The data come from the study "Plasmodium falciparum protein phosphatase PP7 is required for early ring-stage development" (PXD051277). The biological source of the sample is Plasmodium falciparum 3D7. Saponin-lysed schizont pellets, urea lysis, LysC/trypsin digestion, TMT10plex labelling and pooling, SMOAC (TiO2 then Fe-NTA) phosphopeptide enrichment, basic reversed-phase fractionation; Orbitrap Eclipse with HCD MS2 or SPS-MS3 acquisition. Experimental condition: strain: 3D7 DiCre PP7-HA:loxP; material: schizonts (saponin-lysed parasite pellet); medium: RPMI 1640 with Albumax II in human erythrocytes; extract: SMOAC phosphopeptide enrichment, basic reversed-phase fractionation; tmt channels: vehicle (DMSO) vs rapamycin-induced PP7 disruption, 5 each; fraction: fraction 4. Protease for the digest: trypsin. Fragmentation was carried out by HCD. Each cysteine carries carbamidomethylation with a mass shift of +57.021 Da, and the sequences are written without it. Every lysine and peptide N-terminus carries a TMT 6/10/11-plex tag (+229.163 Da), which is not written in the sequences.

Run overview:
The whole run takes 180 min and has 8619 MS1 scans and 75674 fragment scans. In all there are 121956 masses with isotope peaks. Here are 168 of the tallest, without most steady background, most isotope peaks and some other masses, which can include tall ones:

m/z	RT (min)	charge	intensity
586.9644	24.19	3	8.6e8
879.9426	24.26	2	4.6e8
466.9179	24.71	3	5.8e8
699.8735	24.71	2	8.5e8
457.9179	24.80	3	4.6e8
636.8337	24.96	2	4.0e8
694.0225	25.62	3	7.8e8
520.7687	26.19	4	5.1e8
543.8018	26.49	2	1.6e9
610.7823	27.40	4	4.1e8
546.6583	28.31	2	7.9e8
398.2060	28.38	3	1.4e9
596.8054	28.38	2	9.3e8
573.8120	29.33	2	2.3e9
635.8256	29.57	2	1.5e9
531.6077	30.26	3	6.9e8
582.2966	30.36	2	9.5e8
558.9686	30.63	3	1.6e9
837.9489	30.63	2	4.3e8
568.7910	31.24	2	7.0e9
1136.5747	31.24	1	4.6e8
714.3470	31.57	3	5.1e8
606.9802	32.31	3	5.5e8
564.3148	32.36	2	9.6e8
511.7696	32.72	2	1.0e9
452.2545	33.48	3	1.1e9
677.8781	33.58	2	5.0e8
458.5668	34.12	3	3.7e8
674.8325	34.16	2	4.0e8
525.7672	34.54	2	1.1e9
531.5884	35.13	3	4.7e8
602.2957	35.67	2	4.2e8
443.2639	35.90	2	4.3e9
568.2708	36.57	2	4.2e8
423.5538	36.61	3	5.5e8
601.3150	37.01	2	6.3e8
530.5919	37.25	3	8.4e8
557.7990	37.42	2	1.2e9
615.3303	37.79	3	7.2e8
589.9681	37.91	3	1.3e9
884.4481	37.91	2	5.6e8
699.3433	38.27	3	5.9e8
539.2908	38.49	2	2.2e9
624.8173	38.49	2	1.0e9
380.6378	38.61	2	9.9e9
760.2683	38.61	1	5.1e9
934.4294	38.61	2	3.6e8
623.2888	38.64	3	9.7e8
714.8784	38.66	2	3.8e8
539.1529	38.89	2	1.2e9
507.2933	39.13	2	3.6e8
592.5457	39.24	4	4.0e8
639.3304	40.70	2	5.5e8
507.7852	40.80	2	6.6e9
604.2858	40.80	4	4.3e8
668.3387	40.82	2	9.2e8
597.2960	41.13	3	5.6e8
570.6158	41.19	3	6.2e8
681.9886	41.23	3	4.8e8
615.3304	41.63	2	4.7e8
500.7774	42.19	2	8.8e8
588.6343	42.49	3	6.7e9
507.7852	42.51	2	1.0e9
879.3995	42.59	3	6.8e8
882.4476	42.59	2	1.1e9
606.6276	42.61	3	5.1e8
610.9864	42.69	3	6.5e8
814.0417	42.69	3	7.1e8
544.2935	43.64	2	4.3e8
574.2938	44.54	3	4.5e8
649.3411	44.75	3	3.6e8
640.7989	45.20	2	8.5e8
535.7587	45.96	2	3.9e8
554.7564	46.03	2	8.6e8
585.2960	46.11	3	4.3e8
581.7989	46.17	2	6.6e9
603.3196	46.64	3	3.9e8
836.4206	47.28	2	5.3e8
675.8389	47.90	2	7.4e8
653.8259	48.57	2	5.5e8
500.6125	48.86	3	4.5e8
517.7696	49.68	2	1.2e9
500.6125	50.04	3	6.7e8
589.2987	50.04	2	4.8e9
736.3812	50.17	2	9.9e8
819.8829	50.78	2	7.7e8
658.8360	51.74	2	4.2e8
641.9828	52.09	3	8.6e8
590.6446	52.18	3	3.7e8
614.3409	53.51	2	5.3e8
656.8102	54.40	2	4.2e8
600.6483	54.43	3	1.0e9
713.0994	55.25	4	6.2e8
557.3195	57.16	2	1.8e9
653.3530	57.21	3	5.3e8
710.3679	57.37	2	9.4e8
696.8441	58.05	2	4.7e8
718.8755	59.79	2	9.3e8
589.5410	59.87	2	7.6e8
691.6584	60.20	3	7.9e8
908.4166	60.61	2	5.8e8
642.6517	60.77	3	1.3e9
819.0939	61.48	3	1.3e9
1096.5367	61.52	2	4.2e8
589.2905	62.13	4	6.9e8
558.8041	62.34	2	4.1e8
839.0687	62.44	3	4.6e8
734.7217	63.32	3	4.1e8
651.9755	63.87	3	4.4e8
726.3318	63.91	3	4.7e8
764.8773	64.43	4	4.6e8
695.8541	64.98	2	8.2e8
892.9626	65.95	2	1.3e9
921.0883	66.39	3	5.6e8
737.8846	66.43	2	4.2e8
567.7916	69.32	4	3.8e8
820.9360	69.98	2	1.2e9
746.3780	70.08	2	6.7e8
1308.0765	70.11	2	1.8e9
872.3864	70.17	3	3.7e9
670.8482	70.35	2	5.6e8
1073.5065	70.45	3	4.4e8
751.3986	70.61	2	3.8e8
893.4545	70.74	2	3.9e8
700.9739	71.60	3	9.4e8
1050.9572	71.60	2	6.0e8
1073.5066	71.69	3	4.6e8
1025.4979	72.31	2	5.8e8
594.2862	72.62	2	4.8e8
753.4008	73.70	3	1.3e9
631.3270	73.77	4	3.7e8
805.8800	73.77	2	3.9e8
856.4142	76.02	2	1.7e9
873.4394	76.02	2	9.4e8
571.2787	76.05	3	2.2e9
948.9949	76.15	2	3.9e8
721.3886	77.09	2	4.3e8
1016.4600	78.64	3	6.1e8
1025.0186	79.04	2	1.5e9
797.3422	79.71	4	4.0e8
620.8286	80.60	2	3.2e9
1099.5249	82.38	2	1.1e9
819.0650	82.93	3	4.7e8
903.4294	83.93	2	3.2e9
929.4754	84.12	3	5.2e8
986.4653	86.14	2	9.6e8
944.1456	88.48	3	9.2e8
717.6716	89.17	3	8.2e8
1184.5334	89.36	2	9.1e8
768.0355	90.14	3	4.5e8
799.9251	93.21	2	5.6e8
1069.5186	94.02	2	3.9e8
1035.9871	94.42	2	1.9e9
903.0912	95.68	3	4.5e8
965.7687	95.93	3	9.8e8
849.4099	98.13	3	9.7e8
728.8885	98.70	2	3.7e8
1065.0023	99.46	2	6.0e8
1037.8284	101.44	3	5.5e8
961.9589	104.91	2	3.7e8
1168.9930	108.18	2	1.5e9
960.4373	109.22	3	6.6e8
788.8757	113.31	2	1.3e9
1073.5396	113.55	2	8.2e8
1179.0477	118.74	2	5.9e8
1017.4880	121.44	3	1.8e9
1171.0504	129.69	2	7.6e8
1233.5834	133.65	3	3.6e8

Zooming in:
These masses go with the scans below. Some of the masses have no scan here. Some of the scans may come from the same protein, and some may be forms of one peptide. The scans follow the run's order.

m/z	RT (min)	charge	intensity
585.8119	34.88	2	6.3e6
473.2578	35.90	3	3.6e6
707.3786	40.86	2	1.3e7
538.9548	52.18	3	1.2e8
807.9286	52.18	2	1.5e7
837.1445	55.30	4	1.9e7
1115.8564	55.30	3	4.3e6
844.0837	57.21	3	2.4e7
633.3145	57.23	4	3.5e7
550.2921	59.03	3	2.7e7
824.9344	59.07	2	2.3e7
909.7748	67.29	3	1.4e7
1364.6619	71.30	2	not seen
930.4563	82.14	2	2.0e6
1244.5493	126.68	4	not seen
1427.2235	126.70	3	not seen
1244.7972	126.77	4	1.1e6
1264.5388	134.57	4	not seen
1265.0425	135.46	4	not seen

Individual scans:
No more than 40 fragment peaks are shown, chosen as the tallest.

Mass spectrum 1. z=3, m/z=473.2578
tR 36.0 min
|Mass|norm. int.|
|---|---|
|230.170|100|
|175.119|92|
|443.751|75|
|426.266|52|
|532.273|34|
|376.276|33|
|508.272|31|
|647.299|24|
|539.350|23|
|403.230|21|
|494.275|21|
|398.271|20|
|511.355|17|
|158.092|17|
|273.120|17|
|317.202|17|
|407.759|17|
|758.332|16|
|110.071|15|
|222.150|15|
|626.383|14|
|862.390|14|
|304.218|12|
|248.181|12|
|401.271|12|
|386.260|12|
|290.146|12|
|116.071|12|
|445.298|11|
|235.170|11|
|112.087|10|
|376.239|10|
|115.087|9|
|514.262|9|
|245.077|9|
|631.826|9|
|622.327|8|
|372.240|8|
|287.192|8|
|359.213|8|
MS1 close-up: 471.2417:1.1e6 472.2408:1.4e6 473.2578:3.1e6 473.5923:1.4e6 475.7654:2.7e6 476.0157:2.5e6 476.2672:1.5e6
Annotation: immonium R-NH3 (112.087) | y1-NH3 (158.092) | y1 (175.119) | b2++ (222.150) | whole tag (230.170) | int DE (245.077) | y2-NH3 (273.120) | b1 (287.192) | y2 (290.146) | y3 (403.230) | b2-NH3 (426.266) | b6++ (443.751) | b7++ (508.272) | y4-H2O (514.262) | y4 (532.273) | b3-NH3 (539.350) | b9++ (622.327) | b4-NH3 (626.383) | y5 (647.299) | y6-NH3 (758.332) | y7 (862.390)
Candidate peptides:
* GRLSQDEIDR - very strong, 99%

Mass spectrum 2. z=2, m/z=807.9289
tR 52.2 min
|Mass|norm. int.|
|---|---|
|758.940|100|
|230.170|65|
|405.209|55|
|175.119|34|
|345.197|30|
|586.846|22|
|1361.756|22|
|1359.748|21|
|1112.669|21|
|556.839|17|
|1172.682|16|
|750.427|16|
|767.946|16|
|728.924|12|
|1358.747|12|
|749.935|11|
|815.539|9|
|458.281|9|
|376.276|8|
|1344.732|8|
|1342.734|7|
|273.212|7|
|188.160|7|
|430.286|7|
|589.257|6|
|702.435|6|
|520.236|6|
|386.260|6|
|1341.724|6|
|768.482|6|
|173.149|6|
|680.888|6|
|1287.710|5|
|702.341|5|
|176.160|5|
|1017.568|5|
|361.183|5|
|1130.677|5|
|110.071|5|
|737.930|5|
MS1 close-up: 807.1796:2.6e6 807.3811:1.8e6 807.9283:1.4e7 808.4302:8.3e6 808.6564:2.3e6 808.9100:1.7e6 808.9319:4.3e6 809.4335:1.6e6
Annotation: y1 (175.119) | whole tag (230.170) | b1 (345.197) | y3 (405.209) | a2 (430.286) | b2 (458.281) | y4 (520.236) | b6-H3PO4++ (556.839) | y8-H3PO4++ (586.846) | y5-H3PO4 (589.257) | y6-H3PO4 (702.341) | prec-H3PO4++ (758.940) | b3 (815.539) | b6-H3PO4 (1112.669) | y8-H3PO4 (1172.682)
Candidate peptides:
* DIKLS[Phospho]DTER - very strong, 99%

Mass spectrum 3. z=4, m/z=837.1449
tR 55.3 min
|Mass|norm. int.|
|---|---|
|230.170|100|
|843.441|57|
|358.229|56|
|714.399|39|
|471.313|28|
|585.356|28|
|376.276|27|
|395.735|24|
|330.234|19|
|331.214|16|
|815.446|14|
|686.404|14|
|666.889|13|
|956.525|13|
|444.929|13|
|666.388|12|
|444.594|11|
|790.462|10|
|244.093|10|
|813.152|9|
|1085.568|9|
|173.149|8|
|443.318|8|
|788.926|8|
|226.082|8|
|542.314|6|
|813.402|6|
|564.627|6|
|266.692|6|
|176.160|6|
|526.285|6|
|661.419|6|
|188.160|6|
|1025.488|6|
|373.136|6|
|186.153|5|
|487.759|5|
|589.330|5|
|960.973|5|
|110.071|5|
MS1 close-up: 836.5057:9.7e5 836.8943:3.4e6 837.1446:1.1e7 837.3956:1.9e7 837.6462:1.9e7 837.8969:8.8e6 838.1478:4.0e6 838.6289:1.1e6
Annotation: int NE-H2O (226.082) | whole tag (230.170) | int NE (244.093) | y2++ (266.692) | a1 (330.234) | y3++ (331.214) | b1 (358.229) | int NEE (373.136) | y1 (376.276) | y4++ (395.735) | a2 (443.318) | b2 (471.313) | y6-H3PO4++ (487.759) | b3 (585.356) | y3 (661.419) | y7-H3PO4++ (666.388) | y7-H3PO4++ M+1 (666.889) | a4 (686.404) | b4 (714.399) | y4 (790.462) | a5 (815.446) | b5 (843.441) | b6 (956.525) | b7 (1085.568)
Candidate peptides:
* QINEELENENDDEDKS[Phospho]DEERK - very strong, 99%

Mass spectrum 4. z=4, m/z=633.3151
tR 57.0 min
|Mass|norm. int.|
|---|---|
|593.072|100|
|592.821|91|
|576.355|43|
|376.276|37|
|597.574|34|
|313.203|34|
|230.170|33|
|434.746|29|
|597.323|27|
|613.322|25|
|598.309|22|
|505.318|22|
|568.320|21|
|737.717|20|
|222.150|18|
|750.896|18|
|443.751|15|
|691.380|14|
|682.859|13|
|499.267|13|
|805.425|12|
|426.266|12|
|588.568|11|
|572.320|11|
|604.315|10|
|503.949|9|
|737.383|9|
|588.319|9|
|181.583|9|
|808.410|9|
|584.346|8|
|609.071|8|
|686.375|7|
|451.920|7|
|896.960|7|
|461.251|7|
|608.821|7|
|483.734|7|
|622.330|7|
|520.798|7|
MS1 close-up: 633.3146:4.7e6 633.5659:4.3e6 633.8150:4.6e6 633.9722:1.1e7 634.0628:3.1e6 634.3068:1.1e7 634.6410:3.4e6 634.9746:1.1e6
Annotation: b2++ (222.150) | whole tag (230.170) | b4-H3PO4++ (313.203) | y1 (376.276) | b2-NH3 (426.266) | b6-H3PO4++ (434.746) | b6++ (483.734) | b7-H3PO4++ (499.267) | y2 (505.318) | y8-CH4SO++ (572.320) | y3 (576.355) | y8++ (604.315) | prec-H3PO4++++ (608.821) | prec-H3PO4++++ M+1 (609.071) | b9-H3PO4++ (613.322) | y4 (691.380) | y5 (805.425)
Candidate peptides:
* GRLS[Phospho]QDEIDRM[Oxidation]VNDAEK - very strong, 99%

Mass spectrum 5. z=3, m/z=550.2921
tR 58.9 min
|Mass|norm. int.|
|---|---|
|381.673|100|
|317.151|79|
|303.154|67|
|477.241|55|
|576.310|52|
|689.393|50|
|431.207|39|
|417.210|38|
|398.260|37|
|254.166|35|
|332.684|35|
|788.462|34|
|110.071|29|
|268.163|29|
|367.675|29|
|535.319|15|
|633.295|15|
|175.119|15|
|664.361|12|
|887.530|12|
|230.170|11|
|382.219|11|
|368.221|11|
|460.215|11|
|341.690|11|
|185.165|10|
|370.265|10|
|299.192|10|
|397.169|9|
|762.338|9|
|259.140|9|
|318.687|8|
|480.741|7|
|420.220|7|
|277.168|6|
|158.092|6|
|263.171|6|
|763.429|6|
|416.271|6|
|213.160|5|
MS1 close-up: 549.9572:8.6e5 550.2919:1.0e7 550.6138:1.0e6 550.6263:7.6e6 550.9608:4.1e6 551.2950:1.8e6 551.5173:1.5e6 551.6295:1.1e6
Annotation: immonium H (110.071) | y1-NH3 (158.092) | y1 (175.119) | int VL-CO (185.165) | int VL (213.160) | whole tag (230.170) | y2-NH3 (259.140) | b3-H3PO4++ (268.163) | b3++ (317.151) | b4-H3PO4++ (332.684) | b4++ (381.673) | b5-H3PO4++ (382.219) | b1 (397.169) | b2-H3PO4 (398.260) | y4 (420.220) | b5++ (431.207) | y5-NH3 (460.215) | y5 (477.241) | b6++ (480.741) | b3-H3PO4 (535.319) | y6 (576.310) | b3 (633.295) | b4-H3PO4 (664.361) | y7 (689.393) | b4 (762.338) | b5-H3PO4 (763.429) | y8 (788.462) | y9 (887.530)
Candidate peptides:
* S[Phospho]VHEVVLVGGSTR - very strong, 99%

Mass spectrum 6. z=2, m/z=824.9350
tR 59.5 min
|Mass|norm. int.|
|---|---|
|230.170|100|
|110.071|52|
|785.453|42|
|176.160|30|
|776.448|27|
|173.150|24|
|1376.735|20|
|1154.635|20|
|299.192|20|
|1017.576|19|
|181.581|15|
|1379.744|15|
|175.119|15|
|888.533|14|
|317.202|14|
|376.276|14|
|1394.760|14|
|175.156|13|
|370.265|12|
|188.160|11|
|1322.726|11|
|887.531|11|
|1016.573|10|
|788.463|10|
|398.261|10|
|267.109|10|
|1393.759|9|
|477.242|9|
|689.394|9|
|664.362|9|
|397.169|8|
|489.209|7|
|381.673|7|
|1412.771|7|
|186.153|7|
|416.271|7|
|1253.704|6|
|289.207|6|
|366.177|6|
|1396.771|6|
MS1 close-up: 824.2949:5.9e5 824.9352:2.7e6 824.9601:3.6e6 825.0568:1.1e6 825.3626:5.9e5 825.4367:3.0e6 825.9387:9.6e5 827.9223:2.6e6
Same neutral mass as scan 5, in a different charge state. The peaks in common include that scan's b1, y1, y5, y7, y8 and y9.
Annotation: immonium H (110.071) | y1 (175.119) | whole tag (230.170) | int VHE (366.177) | b1 (397.169) | b2-H3PO4 (398.261) | y5 (477.242) | b4-H3PO4 (664.362) | y7 (689.394) | y8 (788.463) | y9 (887.531) | y10 (1016.573)
Candidate peptides:
* S[Phospho]VHEVVLVGGSTR - very strong, 99%

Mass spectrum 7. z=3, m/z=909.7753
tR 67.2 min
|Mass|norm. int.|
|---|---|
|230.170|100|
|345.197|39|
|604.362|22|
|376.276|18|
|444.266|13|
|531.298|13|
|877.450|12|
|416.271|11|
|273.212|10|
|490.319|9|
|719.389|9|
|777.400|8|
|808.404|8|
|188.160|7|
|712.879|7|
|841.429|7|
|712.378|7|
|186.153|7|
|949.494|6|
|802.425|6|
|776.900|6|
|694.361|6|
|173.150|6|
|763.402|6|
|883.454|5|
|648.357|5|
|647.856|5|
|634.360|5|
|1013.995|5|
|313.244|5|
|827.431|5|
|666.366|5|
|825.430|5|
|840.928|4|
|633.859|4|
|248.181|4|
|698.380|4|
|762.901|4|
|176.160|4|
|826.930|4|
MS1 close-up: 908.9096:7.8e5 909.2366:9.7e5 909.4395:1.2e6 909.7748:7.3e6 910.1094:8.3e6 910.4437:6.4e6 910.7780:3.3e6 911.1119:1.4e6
Annotation: whole tag (230.170) | b1 (345.197) | y1 (376.276) | a2 (416.271) | b2 (444.266) | y2 (490.319) | b3 (531.298) | y3 (604.362) | b7++ (647.856) | b7++ M+1 (648.357) | a4 (666.366) | b4 (694.361) | b8++ (712.378) | b8++ M+1 (712.879) | y4 (719.389) | b9++ (776.900) | b9++ M+1 (777.400) | y5-H3PO4 (802.425) | b5 (808.404) | b10++ (840.928) | b10++ M+1 (841.429) | y6-H3PO4 (949.494)
Candidate peptides:
* DVSYNKEEEQFT[Phospho]DNNK - very strong, 99%

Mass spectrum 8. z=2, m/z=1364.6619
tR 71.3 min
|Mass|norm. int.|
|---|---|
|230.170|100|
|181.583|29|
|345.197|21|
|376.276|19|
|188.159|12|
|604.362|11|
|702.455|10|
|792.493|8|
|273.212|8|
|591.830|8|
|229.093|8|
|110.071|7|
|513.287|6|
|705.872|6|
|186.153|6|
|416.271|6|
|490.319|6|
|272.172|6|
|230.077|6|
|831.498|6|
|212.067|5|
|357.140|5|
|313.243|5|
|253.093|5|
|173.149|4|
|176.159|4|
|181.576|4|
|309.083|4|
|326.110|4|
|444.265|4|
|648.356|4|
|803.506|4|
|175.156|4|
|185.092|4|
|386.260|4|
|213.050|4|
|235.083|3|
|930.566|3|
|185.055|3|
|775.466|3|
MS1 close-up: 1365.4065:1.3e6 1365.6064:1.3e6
Annotation: whole tag (230.170) | b1 (345.197) | y1 (376.276) | a2 (416.271) | b2 (444.265) | y2 (490.319) | b3-H3PO4 (513.287) | y3 (604.362)
Candidate peptides:
* DVS[Phospho]YNKEEEQFTDNNK as its M+1 isotope - moderate, 70%
* DVSYNKEEEQFT[Phospho]DNNK as its M+1 isotope - very weak, 10%
* DVSY[Phospho]NKEEEQFTDNNK as its M+1 isotope - very weak, 5%
The fragments leave the site open.

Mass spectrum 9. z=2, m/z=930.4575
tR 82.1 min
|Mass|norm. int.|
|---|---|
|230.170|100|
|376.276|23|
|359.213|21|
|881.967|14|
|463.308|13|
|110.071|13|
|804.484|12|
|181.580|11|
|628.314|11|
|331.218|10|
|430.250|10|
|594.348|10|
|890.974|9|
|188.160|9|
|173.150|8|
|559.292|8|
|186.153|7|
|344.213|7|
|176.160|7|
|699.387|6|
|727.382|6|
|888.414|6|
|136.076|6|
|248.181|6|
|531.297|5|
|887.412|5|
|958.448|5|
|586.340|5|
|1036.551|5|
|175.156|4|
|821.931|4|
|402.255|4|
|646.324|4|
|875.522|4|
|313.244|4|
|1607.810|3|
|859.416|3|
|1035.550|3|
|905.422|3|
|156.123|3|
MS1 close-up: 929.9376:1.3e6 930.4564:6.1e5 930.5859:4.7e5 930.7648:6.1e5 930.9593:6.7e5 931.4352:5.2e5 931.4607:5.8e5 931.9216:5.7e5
Annotation: whole tag (230.170) | a1 (331.218) | b1 (359.213) | y1 (376.276) | a2 (402.255) | b2 (430.250) | y2 (463.308) | a3 (531.297) | b3 (559.292) | y3 (594.348) | b4-H3PO4 (628.314) | b5-H3PO4 (727.382) | y5 (804.484) | y6 (875.522) | b6-H3PO4 (887.412) | b7-H3PO4 (958.448) | y7 (1035.550)
Candidate peptides:
* EAES[Phospho]VCAPIMSK - very strong, 99%

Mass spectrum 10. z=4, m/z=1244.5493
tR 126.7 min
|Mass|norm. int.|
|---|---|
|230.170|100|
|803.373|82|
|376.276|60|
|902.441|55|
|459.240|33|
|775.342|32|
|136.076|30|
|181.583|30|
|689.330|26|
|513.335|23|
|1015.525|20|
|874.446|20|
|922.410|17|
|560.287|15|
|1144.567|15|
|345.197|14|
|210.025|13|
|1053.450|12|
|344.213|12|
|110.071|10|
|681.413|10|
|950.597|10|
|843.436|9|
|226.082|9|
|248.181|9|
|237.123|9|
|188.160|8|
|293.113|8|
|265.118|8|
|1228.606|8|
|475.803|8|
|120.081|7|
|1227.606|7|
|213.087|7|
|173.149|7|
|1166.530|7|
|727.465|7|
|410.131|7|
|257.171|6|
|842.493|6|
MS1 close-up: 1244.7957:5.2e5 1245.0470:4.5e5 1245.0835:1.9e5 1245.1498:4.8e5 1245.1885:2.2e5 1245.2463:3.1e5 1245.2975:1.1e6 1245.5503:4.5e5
Annotation: immonium F (120.081) | immonium Y (136.076) | whole tag (230.170) | int TY-CO (237.123) | int TY (265.118) | int YE (293.113) | b1 (344.213) | y1 (376.276) | b2 (459.240) | y6++ (475.803) | b3 (560.287) | y4 (681.413) | b4 (689.330) | b5 (803.373) | a6 (874.446) | b6 (902.441) | y6 (950.597) | b7 (1015.525) | b8 (1144.567) | b9-H2O (1227.606) | b9-H2O M+1 (1228.606)
Candidate peptides:
* NDTENVIETYENNASLNESNDEENEDEYY[Phospho]YDRIGTFK - very weak, 15%
* NDTENVIETYENNAS[Phospho]LNESNDEENEDEYYYDRIGTFK - very weak, 15%
* NDTENVIETYENNASLNES[Phospho]NDEENEDEYYYDRIGTFK - very weak, 15%
* NDTENVIETYENNASLNESNDEENEDEY[Phospho]YYDRIGTFK - very weak, 15%
The fragments leave the site open.

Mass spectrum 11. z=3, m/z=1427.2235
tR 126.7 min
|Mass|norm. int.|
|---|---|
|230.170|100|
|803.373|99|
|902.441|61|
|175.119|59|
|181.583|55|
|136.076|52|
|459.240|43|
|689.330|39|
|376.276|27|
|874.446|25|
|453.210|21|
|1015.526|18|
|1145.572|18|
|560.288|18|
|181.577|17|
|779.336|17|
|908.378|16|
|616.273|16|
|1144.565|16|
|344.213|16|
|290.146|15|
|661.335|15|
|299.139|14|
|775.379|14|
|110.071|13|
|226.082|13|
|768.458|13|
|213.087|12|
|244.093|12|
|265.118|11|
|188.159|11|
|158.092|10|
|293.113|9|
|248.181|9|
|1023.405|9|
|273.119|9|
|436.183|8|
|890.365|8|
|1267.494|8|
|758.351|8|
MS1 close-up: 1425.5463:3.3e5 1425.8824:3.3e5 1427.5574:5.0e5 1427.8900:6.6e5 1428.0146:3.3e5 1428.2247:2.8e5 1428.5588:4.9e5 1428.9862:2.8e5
Annotation: immonium Y (136.076) | y1-NH3 (158.092) | y1 (175.119) | int EN-H2O (226.082) | whole tag (230.170) | int EN (244.093) | int YE-CO (265.118) | y2-NH3 (273.119) | y2 (290.146) | int YE (293.113) | b1 (344.213) | y3-NH3 (436.183) | y3 (453.210) | b2 (459.240) | b3 (560.288) | y4 (616.273) | a4 (661.335) | b4 (689.330) | a5 (775.379) | y5 (779.336) | b5 (803.373) | a6 (874.446) | y6-H2O (890.365) | b6 (902.441) | y6 (908.378) | b7 (1015.526) | y7 (1023.405) | b8 (1144.565) | b8 M+1 (1145.572)
Candidate peptides:
* NDTENVIET[Phospho]YENNASLNES[Phospho]NDEENEDEYYYDR - very weak, 20%
* NDTENVIET[Phospho]YENNAS[Phospho]LNESNDEENEDEYYYDR - very weak, 20%
* NDTENVIETY[Phospho]ENNASLNES[Phospho]NDEENEDEYYYDR - very weak, 15%
* NDTENVIETYENNAS[Phospho]LNES[Phospho]NDEENEDEYYYDR - very weak, 15%
The fragments leave the site open.

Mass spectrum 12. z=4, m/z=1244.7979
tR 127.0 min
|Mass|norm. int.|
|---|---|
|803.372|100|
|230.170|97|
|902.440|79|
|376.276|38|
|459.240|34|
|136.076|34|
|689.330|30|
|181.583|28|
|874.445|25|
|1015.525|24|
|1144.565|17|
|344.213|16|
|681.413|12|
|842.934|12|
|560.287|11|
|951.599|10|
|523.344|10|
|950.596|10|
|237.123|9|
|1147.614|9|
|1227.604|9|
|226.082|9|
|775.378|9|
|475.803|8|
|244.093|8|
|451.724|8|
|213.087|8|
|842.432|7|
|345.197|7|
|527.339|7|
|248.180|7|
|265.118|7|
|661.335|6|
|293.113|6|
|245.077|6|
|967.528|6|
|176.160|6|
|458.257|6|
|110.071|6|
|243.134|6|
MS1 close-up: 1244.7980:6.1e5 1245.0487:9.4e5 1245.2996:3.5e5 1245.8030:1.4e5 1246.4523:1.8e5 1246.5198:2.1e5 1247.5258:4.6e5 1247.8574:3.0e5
Annotation: immonium Y (136.076) | int EN-H2O (226.082) | whole tag (230.170) | int TY-CO (237.123) | int IE (243.134) | int EN (244.093) | int DE (245.077) | int TY (265.118) | int YE (293.113) | b1 (344.213) | y1 (376.276) | b2 (459.240) | y6++ (475.803) | y2 (523.344) | b3 (560.287) | a4 (661.335) | y4 (681.413) | b4 (689.330) | a5 (775.378) | b5 (803.372) | y11++ (842.432) | y11++ M+1 (842.934) | a6 (874.445) | b6 (902.440) | y6 (950.596) | y6 M+1 (951.599) | b7 (1015.525) | b8 (1144.565) | b9-H2O (1227.604)
Candidate peptides:
* NDTENVIETYENNAS[Phospho]LNESNDEENEDEYYYDRIGTFK as its M+1 isotope - very weak, 25%
* NDTENVIETYENNASLNES[Phospho]NDEENEDEYYYDRIGTFK as its M+1 isotope - very weak, 25%
* NDTENVIET[Phospho]YENNASLNESNDEENEDEYYYDRIGTFK as its M+1 isotope - very weak, 20%
* NDTENVIETY[Phospho]ENNASLNESNDEENEDEYYYDRIGTFK as its M+1 isotope - very weak, 10%
The fragments leave the site open.

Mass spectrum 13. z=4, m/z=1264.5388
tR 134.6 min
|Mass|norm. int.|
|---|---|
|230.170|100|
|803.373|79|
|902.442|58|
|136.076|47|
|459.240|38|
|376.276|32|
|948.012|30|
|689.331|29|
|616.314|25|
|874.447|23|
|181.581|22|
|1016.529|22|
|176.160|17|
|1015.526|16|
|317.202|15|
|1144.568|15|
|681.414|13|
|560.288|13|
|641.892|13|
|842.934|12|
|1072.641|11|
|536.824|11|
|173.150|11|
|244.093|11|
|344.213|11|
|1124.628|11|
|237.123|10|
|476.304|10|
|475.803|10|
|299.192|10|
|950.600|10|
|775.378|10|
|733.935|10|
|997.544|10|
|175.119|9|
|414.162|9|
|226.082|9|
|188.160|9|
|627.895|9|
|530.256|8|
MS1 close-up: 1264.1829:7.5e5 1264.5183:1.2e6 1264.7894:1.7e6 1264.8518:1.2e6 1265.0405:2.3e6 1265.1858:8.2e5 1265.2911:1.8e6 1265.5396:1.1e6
Annotation: immonium Y (136.076) | int EN-H2O (226.082) | whole tag (230.170) | int EN (244.093) | b1 (344.213) | y1 (376.276) | b2 (459.240) | y6++ (475.803) | y6++ M+1 (476.304) | b3 (560.288) | y4 (681.414) | b4 (689.331) | a5 (775.378) | b5 (803.373) | a6 (874.447) | b6 (902.442) | y6 (950.600) | b7 (1015.526) | b8 (1144.568)
Candidate peptides:
* NDTENVIETYENNAS[Phospho]LNESNDEENEDEYY[Phospho]YDRIGTFK - very weak, 10%
* NDTENVIETYENNASLNES[Phospho]NDEENEDEYY[Phospho]YDRIGTFK - very weak, 10%
* NDTENVIETYENNAS[Phospho]LNESNDEENEDEY[Phospho]YYDRIGTFK - very weak, 5%
* NDTENVIETYENNAS[Phospho]LNES[Phospho]NDEENEDEYYYDRIGTFK - very weak, 5%
The fragments leave the site open.

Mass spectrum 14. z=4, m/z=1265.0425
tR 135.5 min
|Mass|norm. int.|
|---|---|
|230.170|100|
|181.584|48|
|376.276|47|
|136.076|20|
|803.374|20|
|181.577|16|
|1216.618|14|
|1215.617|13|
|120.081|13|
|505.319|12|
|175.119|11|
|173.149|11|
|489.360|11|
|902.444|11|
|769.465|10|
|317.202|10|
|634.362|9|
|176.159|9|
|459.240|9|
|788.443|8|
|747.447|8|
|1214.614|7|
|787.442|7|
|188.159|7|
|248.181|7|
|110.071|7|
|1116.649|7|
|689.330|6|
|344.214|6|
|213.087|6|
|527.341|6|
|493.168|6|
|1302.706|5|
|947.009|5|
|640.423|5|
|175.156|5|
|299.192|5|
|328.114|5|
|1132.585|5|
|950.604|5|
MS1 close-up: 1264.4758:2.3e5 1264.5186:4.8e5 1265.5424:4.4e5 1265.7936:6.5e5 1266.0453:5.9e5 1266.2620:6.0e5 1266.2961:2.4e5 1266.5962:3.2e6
Annotation: none
Candidate peptides: no confident match

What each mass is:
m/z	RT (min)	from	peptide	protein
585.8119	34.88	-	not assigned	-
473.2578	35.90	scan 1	GRLSQDEIDR	Heat shock 70 kDa protein (P11144)
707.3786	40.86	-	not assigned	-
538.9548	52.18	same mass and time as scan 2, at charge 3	DIKLS[Phospho]DTER	Splicing factor 3B subunit 3, putative (Q8I574)
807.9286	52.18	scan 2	DIKLS[Phospho]DTER	Splicing factor 3B subunit 3, putative (Q8I574)
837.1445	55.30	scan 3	QINEELENENDDEDKS[Phospho]DEERK	Splicing factor 3B subunit 3, putative (Q8I574)
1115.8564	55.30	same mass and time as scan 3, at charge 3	QINEELENENDDEDKS[Phospho]DEERK	Splicing factor 3B subunit 3, putative (Q8I574)
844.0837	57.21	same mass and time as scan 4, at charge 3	GRLS[Phospho]QDEIDRM[Oxidation]VNDAEK	Heat shock 70 kDa protein (P11144)
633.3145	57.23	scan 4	GRLS[Phospho]QDEIDRM[Oxidation]VNDAEK	Heat shock 70 kDa protein (P11144)
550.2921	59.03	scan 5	S[Phospho]VHEVVLVGGSTR	Heat shock 70 kDa protein (P11144)
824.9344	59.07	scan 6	S[Phospho]VHEVVLVGGSTR	Heat shock 70 kDa protein (P11144)
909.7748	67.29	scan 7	DVSYNKEEEQFT[Phospho]DNNK	Splicing factor 3B subunit 3, putative (Q8I574)
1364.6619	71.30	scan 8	DVS[Phospho]YNKEEEQFTDNNK as its M+1 isotope (site uncertain)	Splicing factor 3B subunit 3, putative (Q8I574)
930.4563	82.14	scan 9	EAES[Phospho]VCAPIMSK	Heat shock 70 kDa protein (P11144)
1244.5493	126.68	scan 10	NDTENVIETYENNASLNESNDEENEDEYY[Phospho]YDRIGTFK (only a guess)	Splicing factor 3B subunit 3, putative (Q8I574), if the peptide is right
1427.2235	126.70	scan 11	NDTENVIET[Phospho]YENNASLNES[Phospho]NDEENEDEYYYDR (only a guess)	Splicing factor 3B subunit 3, putative (Q8I574), if the peptide is right
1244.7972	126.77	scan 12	NDTENVIETYENNAS[Phospho]LNESNDEENEDEYYYDRIGTFK as its M+1 isotope (only a guess)	Splicing factor 3B subunit 3, putative (Q8I574), if the peptide is right
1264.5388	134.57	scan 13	NDTENVIETYENNAS[Phospho]LNESNDEENEDEYY[Phospho]YDRIGTFK (only a guess)	Splicing factor 3B subunit 3, putative (Q8I574), if the peptide is right
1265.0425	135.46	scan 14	not assigned	-

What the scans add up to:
- Scans 1, 4, 5, 6 and 9: 4 peptides of Heat shock 70 kDa protein (P11144). These scans cover residues 343-355, 521-537 and 611-622 of its 681 residues.
- Scans 2, 3, 7 and 8: 3 peptides of Splicing factor 3B subunit 3, putative (PF3D7_1234800, Q8I574). These scans cover residues 195-215, 866-874 and 921-936 of its 1329 residues. Scans 10, 11, 12 and 13 may belong here too.